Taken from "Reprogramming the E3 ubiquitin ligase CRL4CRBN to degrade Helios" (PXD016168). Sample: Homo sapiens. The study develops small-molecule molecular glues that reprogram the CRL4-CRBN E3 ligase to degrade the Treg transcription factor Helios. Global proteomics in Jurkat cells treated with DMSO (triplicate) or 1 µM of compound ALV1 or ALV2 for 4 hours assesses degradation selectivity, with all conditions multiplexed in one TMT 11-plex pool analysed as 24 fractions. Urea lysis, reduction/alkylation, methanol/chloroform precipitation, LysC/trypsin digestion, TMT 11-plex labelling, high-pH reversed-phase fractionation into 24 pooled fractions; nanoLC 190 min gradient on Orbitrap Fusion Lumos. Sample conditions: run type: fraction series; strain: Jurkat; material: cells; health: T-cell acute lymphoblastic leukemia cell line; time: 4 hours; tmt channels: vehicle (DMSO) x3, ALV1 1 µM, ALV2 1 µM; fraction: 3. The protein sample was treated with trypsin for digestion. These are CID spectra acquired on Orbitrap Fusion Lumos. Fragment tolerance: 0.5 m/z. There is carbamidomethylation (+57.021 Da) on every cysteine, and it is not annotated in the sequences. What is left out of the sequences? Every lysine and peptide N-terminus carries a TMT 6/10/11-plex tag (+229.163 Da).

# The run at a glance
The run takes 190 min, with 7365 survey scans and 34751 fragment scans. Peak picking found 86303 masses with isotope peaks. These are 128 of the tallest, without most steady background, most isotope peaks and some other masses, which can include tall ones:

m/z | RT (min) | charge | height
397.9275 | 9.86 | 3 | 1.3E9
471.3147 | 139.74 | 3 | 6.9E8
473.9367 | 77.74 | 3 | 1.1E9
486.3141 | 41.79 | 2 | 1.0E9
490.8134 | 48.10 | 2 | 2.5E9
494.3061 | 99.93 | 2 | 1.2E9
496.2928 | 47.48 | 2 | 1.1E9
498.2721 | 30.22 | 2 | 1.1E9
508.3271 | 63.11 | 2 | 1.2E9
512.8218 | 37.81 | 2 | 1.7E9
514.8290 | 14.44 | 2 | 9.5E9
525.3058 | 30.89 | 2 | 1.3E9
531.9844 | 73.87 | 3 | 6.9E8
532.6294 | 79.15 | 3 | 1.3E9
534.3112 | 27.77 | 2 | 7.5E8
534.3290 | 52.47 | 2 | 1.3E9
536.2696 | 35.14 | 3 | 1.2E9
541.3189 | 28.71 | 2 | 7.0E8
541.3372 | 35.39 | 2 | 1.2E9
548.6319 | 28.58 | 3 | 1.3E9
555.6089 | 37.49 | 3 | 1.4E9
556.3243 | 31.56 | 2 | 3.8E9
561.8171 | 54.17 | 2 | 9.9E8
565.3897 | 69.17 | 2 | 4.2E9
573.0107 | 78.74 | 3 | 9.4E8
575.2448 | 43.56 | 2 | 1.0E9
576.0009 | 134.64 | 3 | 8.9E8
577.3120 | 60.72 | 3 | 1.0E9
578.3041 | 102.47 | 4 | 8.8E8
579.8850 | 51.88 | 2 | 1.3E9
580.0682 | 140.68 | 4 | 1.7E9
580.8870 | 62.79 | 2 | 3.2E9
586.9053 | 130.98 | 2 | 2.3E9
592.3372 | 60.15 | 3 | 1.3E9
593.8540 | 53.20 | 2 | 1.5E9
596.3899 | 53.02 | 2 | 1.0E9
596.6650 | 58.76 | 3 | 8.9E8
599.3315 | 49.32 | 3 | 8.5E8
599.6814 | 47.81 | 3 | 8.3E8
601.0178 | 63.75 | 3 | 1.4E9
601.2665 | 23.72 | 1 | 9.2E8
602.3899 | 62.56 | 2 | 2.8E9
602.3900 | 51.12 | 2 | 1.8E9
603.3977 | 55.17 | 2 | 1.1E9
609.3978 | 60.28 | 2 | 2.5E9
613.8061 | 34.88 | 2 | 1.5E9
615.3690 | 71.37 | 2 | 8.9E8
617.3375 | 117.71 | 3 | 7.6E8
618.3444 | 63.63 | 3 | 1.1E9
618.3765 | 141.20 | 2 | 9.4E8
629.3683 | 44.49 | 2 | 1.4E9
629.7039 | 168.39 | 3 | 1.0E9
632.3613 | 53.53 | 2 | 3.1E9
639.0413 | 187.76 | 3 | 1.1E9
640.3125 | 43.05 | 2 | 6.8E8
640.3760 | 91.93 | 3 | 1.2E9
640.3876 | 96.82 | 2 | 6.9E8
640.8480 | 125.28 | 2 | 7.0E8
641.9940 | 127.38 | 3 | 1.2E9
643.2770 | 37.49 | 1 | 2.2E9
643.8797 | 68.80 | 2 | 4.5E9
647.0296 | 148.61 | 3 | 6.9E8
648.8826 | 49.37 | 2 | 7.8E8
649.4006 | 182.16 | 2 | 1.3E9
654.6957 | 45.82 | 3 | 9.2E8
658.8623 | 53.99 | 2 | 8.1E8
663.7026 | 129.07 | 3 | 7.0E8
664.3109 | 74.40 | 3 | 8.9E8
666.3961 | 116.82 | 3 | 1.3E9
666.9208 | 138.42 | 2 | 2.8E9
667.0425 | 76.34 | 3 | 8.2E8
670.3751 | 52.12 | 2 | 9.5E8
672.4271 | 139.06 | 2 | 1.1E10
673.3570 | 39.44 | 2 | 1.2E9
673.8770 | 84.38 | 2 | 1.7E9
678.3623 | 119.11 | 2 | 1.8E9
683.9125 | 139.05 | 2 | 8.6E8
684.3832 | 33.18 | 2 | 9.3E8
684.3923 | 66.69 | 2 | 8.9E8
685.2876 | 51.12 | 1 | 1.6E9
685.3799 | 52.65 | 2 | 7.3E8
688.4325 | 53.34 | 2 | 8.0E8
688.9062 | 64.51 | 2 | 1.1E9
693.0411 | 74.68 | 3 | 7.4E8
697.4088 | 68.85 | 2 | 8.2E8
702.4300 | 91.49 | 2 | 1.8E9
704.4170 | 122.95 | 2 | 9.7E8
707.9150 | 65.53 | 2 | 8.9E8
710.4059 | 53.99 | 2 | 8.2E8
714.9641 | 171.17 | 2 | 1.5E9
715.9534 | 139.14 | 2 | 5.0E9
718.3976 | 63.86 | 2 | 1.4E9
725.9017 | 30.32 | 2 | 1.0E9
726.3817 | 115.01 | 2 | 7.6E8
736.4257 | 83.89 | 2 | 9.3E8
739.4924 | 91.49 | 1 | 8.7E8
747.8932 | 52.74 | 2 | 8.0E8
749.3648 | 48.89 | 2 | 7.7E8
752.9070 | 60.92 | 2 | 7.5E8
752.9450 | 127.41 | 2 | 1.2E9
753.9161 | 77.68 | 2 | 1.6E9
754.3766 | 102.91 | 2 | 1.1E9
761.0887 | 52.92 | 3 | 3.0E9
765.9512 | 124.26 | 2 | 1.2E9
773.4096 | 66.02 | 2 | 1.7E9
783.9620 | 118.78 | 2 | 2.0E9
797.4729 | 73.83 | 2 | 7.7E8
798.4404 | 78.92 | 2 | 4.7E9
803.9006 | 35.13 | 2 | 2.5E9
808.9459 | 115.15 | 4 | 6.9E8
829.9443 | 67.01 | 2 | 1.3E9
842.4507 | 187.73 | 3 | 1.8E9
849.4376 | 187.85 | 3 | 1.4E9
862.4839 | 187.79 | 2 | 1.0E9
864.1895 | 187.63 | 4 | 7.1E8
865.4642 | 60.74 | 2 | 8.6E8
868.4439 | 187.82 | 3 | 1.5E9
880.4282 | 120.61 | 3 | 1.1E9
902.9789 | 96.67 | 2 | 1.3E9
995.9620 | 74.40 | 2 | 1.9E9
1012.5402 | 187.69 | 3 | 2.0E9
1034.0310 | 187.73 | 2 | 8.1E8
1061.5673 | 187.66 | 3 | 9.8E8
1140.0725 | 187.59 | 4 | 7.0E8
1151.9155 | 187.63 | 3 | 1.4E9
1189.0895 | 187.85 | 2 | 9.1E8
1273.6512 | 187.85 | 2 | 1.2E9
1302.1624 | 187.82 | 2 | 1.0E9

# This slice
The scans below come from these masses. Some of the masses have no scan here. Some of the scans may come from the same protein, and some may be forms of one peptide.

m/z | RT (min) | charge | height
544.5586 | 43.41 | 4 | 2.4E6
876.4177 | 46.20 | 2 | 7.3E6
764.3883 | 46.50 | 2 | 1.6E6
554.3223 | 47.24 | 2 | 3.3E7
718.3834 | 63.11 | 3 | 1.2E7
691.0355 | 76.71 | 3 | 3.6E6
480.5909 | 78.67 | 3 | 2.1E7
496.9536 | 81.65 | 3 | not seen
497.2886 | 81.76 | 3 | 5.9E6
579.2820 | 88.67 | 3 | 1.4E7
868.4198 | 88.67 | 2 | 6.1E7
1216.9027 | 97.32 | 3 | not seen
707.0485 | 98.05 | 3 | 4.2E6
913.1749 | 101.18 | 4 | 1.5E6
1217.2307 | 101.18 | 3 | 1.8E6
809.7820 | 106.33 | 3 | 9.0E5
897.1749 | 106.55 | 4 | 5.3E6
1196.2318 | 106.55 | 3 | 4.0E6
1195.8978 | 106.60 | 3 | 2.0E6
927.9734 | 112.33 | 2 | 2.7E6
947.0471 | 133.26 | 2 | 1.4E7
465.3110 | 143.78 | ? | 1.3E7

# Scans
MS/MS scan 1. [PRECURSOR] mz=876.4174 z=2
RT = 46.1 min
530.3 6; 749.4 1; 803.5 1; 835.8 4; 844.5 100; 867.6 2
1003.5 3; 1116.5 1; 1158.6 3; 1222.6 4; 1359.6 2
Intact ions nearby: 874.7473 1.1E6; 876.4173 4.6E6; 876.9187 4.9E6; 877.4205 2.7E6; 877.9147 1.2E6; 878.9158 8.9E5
Top hit: NADCLAELNEAM(+15.99)R, 90%
Explained peaks: 530.3 b3; 749.4 y6; 803.5 b5; 867.6 precursor-H2O^2; 1003.5 b7; 1116.5 b8; 1222.6 y10; 1359.6 b10

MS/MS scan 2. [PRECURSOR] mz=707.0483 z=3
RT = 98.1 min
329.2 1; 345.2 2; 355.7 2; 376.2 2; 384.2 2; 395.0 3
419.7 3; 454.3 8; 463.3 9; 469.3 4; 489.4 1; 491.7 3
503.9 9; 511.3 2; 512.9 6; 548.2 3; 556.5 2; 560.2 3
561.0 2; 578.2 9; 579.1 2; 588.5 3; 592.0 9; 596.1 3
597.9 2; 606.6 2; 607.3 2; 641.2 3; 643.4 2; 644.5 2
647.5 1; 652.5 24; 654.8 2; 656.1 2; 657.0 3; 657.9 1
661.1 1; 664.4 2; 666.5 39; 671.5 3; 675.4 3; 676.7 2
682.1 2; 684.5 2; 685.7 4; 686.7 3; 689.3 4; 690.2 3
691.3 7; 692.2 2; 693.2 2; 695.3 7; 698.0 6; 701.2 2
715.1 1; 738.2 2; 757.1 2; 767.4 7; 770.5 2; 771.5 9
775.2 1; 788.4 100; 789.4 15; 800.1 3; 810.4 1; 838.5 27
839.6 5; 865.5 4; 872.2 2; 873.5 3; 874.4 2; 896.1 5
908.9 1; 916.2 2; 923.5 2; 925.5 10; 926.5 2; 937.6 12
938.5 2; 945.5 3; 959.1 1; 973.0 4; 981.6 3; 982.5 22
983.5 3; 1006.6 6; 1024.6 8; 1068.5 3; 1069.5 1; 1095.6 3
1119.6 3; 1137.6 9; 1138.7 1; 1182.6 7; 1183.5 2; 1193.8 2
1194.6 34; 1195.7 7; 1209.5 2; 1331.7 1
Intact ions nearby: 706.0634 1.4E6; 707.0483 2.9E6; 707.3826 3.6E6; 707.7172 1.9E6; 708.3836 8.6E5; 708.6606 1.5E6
Top hit: VNIN(-17.03)GGAVSLGHPIGMSGAR, 60% / VN(-17.03)INGGAVSLGHPIGMSGAR, 10%
Explained peaks (best match): 463.3 y9^2; 491.7 y10^2; 548.2 y11^2; 578.2 y6; 579.1 y6 isotope; 592.0 y12^2; 641.2 y13^2; 666.5 b12^2; 691.3 y7; 692.2 y7 isotope; 767.4 b6; 771.5 b14^2; 788.4 y8; 789.4 y8 isotope; 800.1 b15^2; 838.5 b7; 839.6 b7 isotope; 865.5 b16^2; 896.1 y19^2; 925.5 y9; 926.5 y9 isotope; 937.6 b8 or b18^2; 973.0 b19^2; 982.5 y10; 983.5 y10 isotope; 1006.6 b9-H2O; 1024.6 b9; 1095.6 y11; 1119.6 b10-H2O; 1137.6 b10; 1138.7 b10 isotope; 1182.6 y12; 1183.5 y12 isotope; 1194.6 b11; 1195.7 b11 isotope

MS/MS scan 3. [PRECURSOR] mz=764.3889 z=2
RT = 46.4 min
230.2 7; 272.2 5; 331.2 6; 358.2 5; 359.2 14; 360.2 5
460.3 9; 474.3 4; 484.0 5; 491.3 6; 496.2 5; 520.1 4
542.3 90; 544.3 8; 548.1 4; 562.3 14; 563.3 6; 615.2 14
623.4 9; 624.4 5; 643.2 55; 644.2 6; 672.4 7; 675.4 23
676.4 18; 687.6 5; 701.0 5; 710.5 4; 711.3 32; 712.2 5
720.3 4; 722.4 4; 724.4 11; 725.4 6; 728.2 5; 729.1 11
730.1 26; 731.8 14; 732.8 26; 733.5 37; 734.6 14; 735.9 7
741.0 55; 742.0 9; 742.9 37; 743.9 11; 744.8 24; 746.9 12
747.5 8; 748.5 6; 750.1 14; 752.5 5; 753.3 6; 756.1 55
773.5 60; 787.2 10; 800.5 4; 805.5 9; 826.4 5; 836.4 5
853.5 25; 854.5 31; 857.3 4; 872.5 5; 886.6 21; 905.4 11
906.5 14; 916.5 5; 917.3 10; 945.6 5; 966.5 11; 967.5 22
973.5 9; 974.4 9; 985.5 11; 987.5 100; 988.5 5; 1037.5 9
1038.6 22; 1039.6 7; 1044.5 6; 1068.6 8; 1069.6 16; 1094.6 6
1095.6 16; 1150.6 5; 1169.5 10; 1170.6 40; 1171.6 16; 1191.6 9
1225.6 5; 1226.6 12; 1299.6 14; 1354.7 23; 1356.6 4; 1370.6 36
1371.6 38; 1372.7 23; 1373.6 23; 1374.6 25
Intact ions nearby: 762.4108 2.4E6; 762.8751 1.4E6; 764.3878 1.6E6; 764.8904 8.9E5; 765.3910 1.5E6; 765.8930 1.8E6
Top hit: ETYTEIAGMQR, 90%
Explained peaks: 331.2 a1; 359.2 b1; 360.2 b1 isotope; 460.3 b2; 474.3 y4-NH3; 491.3 y4; 562.3 y5; 563.3 y5 isotope; 623.4 b3; 675.4 y6; 724.4 b4; 725.4 b4 isotope; 853.5 b5; 905.4 y8; 966.5 b6; 1037.5 b7; 1068.6 y9; 1094.6 b8; 1169.5 y10; 1225.6 b9

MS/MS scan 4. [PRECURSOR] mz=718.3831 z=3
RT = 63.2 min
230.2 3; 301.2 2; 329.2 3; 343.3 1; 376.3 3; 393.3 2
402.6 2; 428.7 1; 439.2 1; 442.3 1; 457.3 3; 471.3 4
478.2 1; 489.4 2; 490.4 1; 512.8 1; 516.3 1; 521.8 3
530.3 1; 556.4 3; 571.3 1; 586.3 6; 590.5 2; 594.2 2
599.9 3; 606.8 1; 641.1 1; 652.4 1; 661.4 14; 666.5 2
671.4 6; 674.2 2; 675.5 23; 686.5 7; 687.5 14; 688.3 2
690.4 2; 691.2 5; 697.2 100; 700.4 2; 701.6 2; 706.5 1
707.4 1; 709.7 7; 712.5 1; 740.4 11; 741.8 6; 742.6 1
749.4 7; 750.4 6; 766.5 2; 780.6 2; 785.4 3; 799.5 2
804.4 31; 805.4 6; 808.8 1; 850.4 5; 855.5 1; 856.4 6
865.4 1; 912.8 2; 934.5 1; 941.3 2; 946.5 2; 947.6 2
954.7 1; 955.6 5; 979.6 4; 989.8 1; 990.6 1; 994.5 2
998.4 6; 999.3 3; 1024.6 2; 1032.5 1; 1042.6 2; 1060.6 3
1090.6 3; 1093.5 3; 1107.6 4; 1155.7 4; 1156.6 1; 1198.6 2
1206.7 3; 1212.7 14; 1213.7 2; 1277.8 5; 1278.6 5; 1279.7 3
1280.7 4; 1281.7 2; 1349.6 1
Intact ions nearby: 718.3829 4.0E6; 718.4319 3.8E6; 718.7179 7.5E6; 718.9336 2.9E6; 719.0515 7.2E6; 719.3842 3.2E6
Top hit: VNIN(+0.98)GGAVSLGHPIGM(+15.99)SGAR, 90% / VN(+0.98)INGGAVSLGHPIGM(+15.99)SGAR, 5%
Explained peaks (best match): 329.2 b1; 471.3 y9^2; 594.2 y6; 599.9 y12^2; 671.4 b4; 675.5 b12^2; 780.6 b14^2; 785.4 b6; 799.5 y17^2; 804.4 y8; 805.4 y8 isotope; 955.6 b8; 998.4 y10; 999.3 y10 isotope; 1042.6 b9; 1155.7 b10; 1156.6 b10 isotope; 1212.7 b11; 1213.7 b11 isotope; 1280.7 y13-NH3; 1281.7 y13-NH3 isotope

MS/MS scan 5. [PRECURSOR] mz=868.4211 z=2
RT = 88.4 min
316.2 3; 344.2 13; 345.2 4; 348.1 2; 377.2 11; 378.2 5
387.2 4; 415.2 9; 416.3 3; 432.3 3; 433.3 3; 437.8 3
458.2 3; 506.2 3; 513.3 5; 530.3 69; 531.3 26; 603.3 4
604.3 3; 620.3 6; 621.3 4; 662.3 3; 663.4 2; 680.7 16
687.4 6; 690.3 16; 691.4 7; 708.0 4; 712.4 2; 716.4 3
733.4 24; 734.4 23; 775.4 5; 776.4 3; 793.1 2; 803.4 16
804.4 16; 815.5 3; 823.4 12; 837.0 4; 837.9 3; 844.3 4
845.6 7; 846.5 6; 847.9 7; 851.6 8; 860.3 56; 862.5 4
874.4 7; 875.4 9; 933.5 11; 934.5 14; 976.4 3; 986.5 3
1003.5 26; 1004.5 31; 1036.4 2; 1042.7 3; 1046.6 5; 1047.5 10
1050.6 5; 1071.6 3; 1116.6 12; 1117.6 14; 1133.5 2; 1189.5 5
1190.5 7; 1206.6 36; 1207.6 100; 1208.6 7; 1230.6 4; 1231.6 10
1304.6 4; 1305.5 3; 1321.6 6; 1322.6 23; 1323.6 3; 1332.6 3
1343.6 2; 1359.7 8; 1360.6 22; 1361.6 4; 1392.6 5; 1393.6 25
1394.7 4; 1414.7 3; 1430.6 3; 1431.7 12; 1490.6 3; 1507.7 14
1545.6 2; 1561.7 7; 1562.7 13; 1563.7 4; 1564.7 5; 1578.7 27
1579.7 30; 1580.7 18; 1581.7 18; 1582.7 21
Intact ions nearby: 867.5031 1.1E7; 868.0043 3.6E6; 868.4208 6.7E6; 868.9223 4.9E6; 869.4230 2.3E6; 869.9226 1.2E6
Compared with scan 1, this peptide measures about 15.99 Da lighter. Shared peaks include that scan's b3, b5, b7, b8 and b10. Shifted by that mass: scan 1's y6 to 733.4, y10 to 1206.6.
Top hit: NADCLAELNEAMR, 99%
Explained peaks: 316.2 a1; 344.2 b1; 377.2 y3; 387.2 a2; 415.2 b2; 416.3 b2 isotope; 506.2 y4; 513.3 b3-NH3; 530.3 b3; 531.3 b3 isotope; 603.3 y5-NH3; 620.3 y5; 662.3 a4; 690.3 b4; 691.4 b4 isotope; 716.4 y6-NH3; 733.4 y6; 775.4 a5; 803.4 b5; 844.3 y7-H2O; 860.3 precursor-NH3^2; 862.5 y7; 874.4 b6; 933.5 y8; 986.5 b7-NH3; 1003.5 b7; 1046.6 y9; 1116.6 b8; 1189.5 y10-NH3; 1206.6 y10; 1230.6 b9; 1304.6 y11-NH3; 1305.5 y11-NH3 isotope; 1321.6 y11; 1359.7 b10; 1392.6 y12; 1430.6 b11; 1561.7 b12

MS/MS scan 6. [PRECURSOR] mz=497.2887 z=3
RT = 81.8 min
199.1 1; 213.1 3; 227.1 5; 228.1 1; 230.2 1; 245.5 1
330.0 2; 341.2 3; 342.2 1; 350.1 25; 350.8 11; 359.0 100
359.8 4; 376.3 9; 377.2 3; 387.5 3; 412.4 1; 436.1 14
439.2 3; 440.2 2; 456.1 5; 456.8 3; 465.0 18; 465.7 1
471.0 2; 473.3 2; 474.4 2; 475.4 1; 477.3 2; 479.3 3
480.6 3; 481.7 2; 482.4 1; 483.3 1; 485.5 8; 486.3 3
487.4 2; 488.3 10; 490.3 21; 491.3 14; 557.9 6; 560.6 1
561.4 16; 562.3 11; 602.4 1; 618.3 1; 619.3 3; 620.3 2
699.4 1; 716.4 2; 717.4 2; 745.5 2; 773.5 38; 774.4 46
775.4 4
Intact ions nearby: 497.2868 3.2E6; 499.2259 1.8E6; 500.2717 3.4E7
Top hit: LFAPDPENK picked at isotope +1, 98%
Explained peaks: 350.1 y4-H2O^2 or y4-NH3^2; 359.0 y4^2; 376.3 y1; 377.2 y1 isotope; 436.1 b6^2; 465.0 y6^2; 490.3 y2 or b2; 561.4 b3; 619.3 y3; 716.4 y4; 773.5 b5

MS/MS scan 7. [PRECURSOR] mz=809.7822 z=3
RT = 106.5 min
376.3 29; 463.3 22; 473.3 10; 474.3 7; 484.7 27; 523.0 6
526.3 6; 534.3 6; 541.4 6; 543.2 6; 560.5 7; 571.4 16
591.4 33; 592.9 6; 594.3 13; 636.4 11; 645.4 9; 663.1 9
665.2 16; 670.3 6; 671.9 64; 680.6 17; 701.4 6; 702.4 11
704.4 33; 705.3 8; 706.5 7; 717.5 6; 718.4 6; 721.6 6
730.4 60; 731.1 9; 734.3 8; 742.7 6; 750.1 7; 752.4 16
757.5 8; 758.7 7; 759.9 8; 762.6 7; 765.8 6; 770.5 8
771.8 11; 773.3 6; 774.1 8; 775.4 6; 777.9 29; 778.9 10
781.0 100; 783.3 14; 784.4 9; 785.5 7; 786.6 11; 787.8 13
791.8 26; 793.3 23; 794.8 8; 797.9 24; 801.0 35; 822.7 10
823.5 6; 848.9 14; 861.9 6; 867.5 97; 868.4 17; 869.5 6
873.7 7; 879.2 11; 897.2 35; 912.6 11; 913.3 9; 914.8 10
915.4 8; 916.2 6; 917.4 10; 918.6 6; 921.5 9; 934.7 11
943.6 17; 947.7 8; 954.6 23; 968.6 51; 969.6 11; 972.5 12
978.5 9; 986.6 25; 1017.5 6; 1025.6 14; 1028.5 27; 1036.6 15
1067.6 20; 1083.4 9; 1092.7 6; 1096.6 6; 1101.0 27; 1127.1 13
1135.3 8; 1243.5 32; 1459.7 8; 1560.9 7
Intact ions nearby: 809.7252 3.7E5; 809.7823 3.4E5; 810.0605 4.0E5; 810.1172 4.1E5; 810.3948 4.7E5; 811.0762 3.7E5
Top hit: TPLSGTTVSESAVTPAQSPVLR, 90%
Explained peaks: 534.3 y10^2; 541.4 b3; 571.4 y5; 636.4 b11-H2O^2; 645.4 b11^2; 671.9 b12-H2O^2; 730.4 b13^2; 752.4 y7-H2O; 770.5 y7; 781.0 b14^2; 786.6 b6; 867.5 y8; 868.4 y8 isotope; 968.6 y9; 969.6 y9 isotope; 972.5 b18^2; 986.6 b8; 1067.6 y10; 1127.1 b21^2; 1459.7 b13; 1560.9 b14

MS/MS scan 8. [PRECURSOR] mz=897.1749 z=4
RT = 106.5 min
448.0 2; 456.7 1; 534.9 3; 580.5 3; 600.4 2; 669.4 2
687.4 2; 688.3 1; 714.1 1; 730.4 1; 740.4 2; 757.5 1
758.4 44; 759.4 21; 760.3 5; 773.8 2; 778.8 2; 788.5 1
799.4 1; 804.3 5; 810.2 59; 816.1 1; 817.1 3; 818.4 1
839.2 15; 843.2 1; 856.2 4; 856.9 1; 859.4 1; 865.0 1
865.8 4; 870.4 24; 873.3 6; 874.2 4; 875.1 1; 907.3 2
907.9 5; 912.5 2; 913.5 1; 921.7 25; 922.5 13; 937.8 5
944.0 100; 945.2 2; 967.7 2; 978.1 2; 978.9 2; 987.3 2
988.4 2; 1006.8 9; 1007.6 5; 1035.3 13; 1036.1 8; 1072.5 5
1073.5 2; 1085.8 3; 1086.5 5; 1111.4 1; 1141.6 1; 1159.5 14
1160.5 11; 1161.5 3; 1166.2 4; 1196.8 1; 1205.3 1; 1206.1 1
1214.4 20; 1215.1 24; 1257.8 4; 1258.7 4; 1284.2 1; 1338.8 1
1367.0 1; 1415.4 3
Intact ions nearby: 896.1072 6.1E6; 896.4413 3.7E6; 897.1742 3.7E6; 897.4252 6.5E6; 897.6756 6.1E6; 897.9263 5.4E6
Top hit: APSDSAPGCSPCTGGLPANIQLDIDGDRETER, 90%
Explained peaks: 600.4 b4; 758.4 b6; 759.4 b6 isotope; 839.2 y23^3; 921.7 y16^2 or b17^2; 978.1 y17^2; 1006.8 y18^2; 1035.3 y19^2; 1085.8 y20^2; 1159.5 b10; 1160.5 b10 isotope; 1214.4 y22^2; 1257.8 y23^2

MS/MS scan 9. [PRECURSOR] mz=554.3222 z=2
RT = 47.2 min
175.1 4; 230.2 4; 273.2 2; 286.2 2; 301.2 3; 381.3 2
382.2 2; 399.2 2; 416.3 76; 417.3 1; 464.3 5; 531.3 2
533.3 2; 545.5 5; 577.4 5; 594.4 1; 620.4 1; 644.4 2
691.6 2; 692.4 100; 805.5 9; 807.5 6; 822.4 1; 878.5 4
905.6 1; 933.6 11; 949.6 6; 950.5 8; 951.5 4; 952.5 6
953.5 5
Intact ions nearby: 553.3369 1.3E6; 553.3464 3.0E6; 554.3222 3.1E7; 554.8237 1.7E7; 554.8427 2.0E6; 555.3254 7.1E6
Top hit: AYLDLQR, 99%
Explained peaks: 175.1 y1; 273.2 a1; 301.2 b1; 416.3 y3; 417.3 y3 isotope; 464.3 b2; 531.3 y4; 545.5 precursor-H2O^2; 577.4 b3; 644.4 y5; 692.4 b4; 805.5 b5; 807.5 y6; 933.6 b6

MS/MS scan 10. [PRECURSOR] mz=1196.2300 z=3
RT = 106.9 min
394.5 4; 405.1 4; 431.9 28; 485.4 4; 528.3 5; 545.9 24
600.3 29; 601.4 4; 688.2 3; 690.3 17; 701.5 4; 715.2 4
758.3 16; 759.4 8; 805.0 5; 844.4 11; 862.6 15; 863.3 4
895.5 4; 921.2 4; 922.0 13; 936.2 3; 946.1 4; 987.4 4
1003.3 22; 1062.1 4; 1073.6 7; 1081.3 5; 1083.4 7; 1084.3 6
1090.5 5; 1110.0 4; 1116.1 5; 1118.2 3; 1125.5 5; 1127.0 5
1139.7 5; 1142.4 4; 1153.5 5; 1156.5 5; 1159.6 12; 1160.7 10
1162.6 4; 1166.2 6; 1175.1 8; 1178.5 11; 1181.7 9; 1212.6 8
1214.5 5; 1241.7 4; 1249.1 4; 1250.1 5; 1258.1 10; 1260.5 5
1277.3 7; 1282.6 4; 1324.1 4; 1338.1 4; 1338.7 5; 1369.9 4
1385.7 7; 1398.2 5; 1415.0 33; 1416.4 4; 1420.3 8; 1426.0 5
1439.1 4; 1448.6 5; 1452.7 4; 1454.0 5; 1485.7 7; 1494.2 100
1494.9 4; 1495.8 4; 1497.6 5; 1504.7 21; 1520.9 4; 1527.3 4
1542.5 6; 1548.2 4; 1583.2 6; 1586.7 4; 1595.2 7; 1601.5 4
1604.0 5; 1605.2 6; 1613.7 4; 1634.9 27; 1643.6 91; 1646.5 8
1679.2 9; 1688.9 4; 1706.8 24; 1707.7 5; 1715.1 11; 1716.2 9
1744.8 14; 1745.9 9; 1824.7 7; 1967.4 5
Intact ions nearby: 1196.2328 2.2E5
Against scan 8, this peptide measures about 1.00 Da heavier. Shared peaks include that scan's b4, b6, b10, y22^2 and y23^2.
Top hit: APSDSAPGCSPCTGGLPAN(+0.98)IQLDIDGDRETER, 50% / APSDSAPGCSPCTGGLPANIQ(+0.98)LDIDGDRETER, 35%
Explained peaks (best match): 405.1 y3; 431.9 y7^2; 485.4 b3; 545.9 y9^2; 600.3 b4; 601.4 b4 isotope; 690.3 y5; 758.3 b6; 759.4 b6 isotope; 844.4 y7-H2O; 862.6 y7; 922.0 y16^2; 1090.5 y9; 1159.6 b10; 1160.7 b10 isotope; 1166.2 y21^2; 1214.5 y22^2; 1258.1 y23^2; 1338.1 y24^2; 1415.0 y26^2; 1494.2 y28^2; 1527.3 b28^2; 1595.2 y30^2; 1613.7 b15-H2O; 1634.9 y31-H2O^2; 1643.6 y31^2; 1706.8 b31^2; 1744.8 b16

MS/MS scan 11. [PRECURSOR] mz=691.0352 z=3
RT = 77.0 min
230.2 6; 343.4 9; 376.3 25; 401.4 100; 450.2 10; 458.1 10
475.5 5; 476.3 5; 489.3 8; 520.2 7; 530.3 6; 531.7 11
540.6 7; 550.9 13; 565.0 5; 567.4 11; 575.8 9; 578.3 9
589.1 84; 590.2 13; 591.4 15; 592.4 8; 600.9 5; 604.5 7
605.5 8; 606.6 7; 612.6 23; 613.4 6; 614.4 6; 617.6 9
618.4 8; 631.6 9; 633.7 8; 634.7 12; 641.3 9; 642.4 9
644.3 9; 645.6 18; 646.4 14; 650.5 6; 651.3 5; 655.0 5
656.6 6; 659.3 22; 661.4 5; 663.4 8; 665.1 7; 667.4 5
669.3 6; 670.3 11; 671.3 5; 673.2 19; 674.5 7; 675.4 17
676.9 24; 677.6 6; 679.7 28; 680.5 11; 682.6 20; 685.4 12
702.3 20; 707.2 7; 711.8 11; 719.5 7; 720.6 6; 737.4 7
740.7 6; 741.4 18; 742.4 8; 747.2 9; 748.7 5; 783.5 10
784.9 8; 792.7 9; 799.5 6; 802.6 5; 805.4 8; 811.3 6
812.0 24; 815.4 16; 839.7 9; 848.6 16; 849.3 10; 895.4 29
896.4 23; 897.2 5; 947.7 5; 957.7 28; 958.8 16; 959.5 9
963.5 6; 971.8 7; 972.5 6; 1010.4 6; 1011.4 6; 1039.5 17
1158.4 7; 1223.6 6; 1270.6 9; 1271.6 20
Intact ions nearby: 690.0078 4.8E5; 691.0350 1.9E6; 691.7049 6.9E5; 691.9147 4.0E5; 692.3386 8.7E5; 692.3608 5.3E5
Top hit: KVDIFDGGMAETSSR, 99%
Explained peaks: 401.4 b3^2; 450.2 y4; 458.1 b4^2; 589.1 b6^2; 617.6 b7^2; 685.4 precursor-H2O^3; 711.8 b9^2; 747.2 b10^2; 783.5 b3-H2O; 895.4 y9; 1010.4 y10; 1270.6 y12

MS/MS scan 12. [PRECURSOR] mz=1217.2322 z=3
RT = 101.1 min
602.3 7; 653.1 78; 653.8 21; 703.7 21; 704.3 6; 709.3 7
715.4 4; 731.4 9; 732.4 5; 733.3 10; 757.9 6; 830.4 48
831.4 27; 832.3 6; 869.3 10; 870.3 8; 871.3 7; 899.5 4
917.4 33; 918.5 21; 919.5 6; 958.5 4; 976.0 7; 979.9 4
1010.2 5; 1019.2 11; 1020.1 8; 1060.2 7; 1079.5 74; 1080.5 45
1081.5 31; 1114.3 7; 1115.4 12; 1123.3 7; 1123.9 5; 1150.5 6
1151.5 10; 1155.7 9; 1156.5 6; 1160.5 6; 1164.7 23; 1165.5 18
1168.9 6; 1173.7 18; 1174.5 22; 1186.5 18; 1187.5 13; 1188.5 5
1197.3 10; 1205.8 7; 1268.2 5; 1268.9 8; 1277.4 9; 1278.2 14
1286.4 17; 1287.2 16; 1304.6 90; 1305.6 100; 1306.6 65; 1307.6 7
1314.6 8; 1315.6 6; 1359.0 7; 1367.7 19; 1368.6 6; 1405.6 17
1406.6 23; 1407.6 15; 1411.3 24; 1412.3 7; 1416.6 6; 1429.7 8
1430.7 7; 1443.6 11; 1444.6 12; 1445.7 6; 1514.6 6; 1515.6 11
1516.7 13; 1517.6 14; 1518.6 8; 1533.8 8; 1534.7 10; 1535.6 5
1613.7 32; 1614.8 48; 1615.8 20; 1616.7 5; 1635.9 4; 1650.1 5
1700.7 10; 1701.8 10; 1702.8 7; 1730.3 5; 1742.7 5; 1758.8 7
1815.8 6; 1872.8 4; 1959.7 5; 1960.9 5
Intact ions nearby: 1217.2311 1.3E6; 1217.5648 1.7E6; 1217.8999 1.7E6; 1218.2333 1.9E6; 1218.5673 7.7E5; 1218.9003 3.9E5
Top hit: N(+0.98)GEAEVSPTAGAEAVSGGGSGTGATPGAPLCCTLCR, 95%
Explained peaks: 602.3 b4; 653.1 y11^2; 709.3 y5; 731.4 b5; 732.4 b5 isotope; 830.4 b6; 831.4 b6 isotope; 869.3 y6; 917.4 b7; 979.9 b20^2; 1019.2 y21^2; 1079.5 y8; 1080.5 y8 isotope; 1150.5 y9; 1164.7 b25-H2O^2; 1173.7 b25^2; 1186.5 b10; 1187.5 b10 isotope; 1268.2 y27^2; 1286.4 b28^2; 1304.6 y11; 1314.6 b12; 1315.6 b12 isotope; 1405.6 y12; 1443.6 b13; 1444.6 b13 isotope; 1514.6 b14; 1515.6 y14-H2O or y32-H2O^2; 1516.7 y14-NH3; 1517.6 y14-NH3 isotope; 1533.8 y14; 1613.7 b15; 1700.7 b16; 1701.8 b16 isotope

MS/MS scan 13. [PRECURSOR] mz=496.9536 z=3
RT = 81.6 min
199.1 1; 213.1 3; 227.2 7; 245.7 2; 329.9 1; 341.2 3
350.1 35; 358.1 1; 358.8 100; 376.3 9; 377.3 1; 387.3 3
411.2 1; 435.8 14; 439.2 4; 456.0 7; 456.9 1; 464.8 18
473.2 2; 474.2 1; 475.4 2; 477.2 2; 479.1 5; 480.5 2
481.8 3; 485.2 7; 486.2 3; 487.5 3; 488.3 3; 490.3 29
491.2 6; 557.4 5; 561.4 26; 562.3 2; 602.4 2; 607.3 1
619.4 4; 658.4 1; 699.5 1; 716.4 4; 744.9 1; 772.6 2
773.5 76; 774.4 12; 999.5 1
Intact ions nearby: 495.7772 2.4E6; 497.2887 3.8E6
Top hit: LFAPDPENK, 99%
Explained peaks: 358.8 y4^2; 376.3 y1; 377.3 y1 isotope; 387.3 b5^2; 435.8 b6^2; 464.8 y6^2; 490.3 y2 or b2; 557.4 b8^2; 561.4 b3; 562.3 b3 isotope; 619.4 y3; 658.4 b4; 716.4 y4; 773.5 b5; 774.4 b5 isotope

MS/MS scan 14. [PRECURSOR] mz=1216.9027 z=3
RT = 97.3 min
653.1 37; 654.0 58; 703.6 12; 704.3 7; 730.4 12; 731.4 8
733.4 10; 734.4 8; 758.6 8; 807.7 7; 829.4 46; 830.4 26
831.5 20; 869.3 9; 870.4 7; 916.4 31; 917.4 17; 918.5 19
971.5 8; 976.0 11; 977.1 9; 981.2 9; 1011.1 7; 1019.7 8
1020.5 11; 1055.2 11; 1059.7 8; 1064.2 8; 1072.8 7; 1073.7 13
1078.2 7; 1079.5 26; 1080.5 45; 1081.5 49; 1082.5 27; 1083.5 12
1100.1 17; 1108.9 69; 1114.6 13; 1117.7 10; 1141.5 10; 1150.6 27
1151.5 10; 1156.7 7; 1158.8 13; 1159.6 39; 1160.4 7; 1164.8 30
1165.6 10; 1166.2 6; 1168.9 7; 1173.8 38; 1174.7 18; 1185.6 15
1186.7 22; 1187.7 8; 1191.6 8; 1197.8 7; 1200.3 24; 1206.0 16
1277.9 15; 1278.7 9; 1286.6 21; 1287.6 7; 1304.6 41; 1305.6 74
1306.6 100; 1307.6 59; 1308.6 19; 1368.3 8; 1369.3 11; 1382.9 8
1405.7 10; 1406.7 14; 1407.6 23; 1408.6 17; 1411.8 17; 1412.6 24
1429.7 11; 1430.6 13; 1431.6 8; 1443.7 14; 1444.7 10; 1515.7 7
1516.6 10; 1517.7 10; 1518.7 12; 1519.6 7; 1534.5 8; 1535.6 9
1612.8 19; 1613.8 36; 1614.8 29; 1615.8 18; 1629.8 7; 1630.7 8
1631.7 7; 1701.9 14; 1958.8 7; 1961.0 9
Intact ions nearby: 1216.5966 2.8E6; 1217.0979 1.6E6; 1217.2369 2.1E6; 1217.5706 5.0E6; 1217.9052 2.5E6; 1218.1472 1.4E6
Against scan 12, the neutral mass is about 0.99 Da lighter. Recurring here: that scan's y6, y8, y9, y11, y11^2 and y12.
Top hit: NGEAEVSPTAGAEAVSGGGSGTGATPGAPLCCTLCR, 90%
Explained peaks: 653.1 y11^2; 730.4 b5; 829.4 b6; 830.4 b6 isotope; 869.3 y6; 916.4 b7; 917.4 b7 isotope; 918.5 y18^2; 1059.7 y22-H2O^2; 1078.2 b23-H2O^2; 1079.5 y8; 1114.6 b9; 1150.6 y9; 1151.5 y9 isotope; 1159.6 y24-H2O^2; 1168.9 y24^2; 1185.6 b10; 1286.6 y11-H2O; 1304.6 y11; 1405.7 y12; 1612.8 b15

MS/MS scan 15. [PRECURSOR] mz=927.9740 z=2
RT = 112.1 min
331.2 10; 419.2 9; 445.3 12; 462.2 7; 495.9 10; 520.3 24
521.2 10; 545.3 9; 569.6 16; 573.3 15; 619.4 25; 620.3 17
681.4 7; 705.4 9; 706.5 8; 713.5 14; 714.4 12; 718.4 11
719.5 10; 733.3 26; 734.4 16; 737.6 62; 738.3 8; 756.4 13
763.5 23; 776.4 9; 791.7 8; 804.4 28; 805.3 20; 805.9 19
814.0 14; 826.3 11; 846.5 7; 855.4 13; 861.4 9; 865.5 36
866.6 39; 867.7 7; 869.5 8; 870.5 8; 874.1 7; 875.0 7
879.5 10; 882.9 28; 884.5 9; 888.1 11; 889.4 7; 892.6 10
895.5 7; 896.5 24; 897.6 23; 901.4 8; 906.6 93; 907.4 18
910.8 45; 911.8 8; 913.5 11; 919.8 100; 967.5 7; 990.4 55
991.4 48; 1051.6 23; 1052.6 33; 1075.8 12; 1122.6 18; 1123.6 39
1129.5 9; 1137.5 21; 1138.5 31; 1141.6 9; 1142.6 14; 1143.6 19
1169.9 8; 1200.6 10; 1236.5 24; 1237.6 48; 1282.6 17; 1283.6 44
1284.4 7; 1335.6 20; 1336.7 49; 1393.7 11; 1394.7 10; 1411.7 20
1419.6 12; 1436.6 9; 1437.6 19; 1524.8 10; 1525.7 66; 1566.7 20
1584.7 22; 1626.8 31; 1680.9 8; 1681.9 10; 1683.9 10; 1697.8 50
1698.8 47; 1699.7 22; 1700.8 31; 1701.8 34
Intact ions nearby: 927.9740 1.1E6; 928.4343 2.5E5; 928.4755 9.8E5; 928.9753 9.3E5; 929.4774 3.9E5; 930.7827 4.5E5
Top hit: TNQCAGEFVVTFPR, 99%
Explained peaks: 331.2 b1; 419.2 y3; 445.3 b2; 520.3 y4; 521.2 y4 isotope; 545.3 a3; 573.3 b3; 619.4 y5; 705.4 a4; 718.4 y6; 733.3 b4; 734.4 b4 isotope; 776.4 a5; 804.4 b5; 861.4 b6; 865.5 y7; 919.8 precursor-NH3^2; 990.4 b7; 1051.6 y9; 1122.6 y10; 1137.5 b8; 1236.5 b9; 1282.6 y11; 1335.6 b10; 1393.7 y12-NH3; 1394.7 y12-NH3 isotope; 1419.6 b11-NH3; 1436.6 b11; 1524.8 y13; 1566.7 b12-NH3; 1680.9 b13; 1681.9 b13 isotope

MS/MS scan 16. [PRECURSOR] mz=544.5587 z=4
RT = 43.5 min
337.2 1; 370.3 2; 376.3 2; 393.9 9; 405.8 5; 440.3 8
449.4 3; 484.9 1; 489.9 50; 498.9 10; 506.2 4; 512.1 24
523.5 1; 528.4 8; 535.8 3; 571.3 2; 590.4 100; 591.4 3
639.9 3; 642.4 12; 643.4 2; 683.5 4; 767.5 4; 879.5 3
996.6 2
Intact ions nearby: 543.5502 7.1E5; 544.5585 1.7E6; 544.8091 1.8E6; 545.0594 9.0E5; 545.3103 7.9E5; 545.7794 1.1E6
Top hit: not identified

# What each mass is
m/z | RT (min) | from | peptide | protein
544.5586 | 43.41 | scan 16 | unlabelled | -
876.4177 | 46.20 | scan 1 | NADCLAELNEAM(+15.99)R | IRF2BP1
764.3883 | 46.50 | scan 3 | ETYTEIAGMQR | VPS13B
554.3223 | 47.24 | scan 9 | AYLDLQR | TBCA
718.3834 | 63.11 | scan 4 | VNIN(+0.98)GGAVSLGHPIGM(+15.99)SGAR (site uncertain) | ACAT1
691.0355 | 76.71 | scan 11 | KVDIFDGGMAETSSR | VPS13B
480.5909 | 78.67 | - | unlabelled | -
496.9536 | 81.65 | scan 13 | LFAPDPENK | VPS13B
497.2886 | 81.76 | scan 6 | LFAPDPENK picked at isotope +1 | VPS13B
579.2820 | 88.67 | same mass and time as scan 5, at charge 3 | NADCLAELNEAMR | IRF2BP1
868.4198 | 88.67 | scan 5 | NADCLAELNEAMR | IRF2BP1
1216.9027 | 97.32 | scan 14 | NGEAEVSPTAGAEAVSGGGSGTGATPGAPLCCTLCR | IRF2BP1
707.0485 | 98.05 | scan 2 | VNIN(-17.03)GGAVSLGHPIGMSGAR (uncertain) | ACAT1, if the peptide is right
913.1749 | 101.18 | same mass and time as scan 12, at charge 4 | N(+0.98)GEAEVSPTAGAEAVSGGGSGTGATPGAPLCCTLCR | IRF2BP1
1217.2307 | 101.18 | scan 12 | N(+0.98)GEAEVSPTAGAEAVSGGGSGTGATPGAPLCCTLCR | IRF2BP1
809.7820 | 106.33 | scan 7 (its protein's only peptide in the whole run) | TPLSGTTVSESAVTPAQSPVLR | PTBP2 (rests on one peptide)
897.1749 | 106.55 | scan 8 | APSDSAPGCSPCTGGLPANIQLDIDGDRETER | RASA3
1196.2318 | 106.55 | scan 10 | APSDSAPGCSPCTGGLPAN(+0.98)IQLDIDGDRETER (site uncertain) | RASA3
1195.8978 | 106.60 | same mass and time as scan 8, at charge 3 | APSDSAPGCSPCTGGLPANIQLDIDGDRETER | RASA3
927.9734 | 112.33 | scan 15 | TNQCAGEFVVTFPR | KDM5A
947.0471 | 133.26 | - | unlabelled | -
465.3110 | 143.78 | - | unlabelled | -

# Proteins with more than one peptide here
- Scans 1, 5, 12 and 14: 2 peptides of Interferon regulatory factor 2-binding protein 1 (IRF2BP1, Q8IU81). These scans cover residues 204-216 and 472-507 of its 584 residues.
- Scans 3, 6, 11 and 13: 3 peptides of Intermembrane lipid transfer protein VPS13B (VPS13B, Q7Z7G8). These scans cover residues 522-532, 1337-1345 and 1773-1787 of its 4022 residues.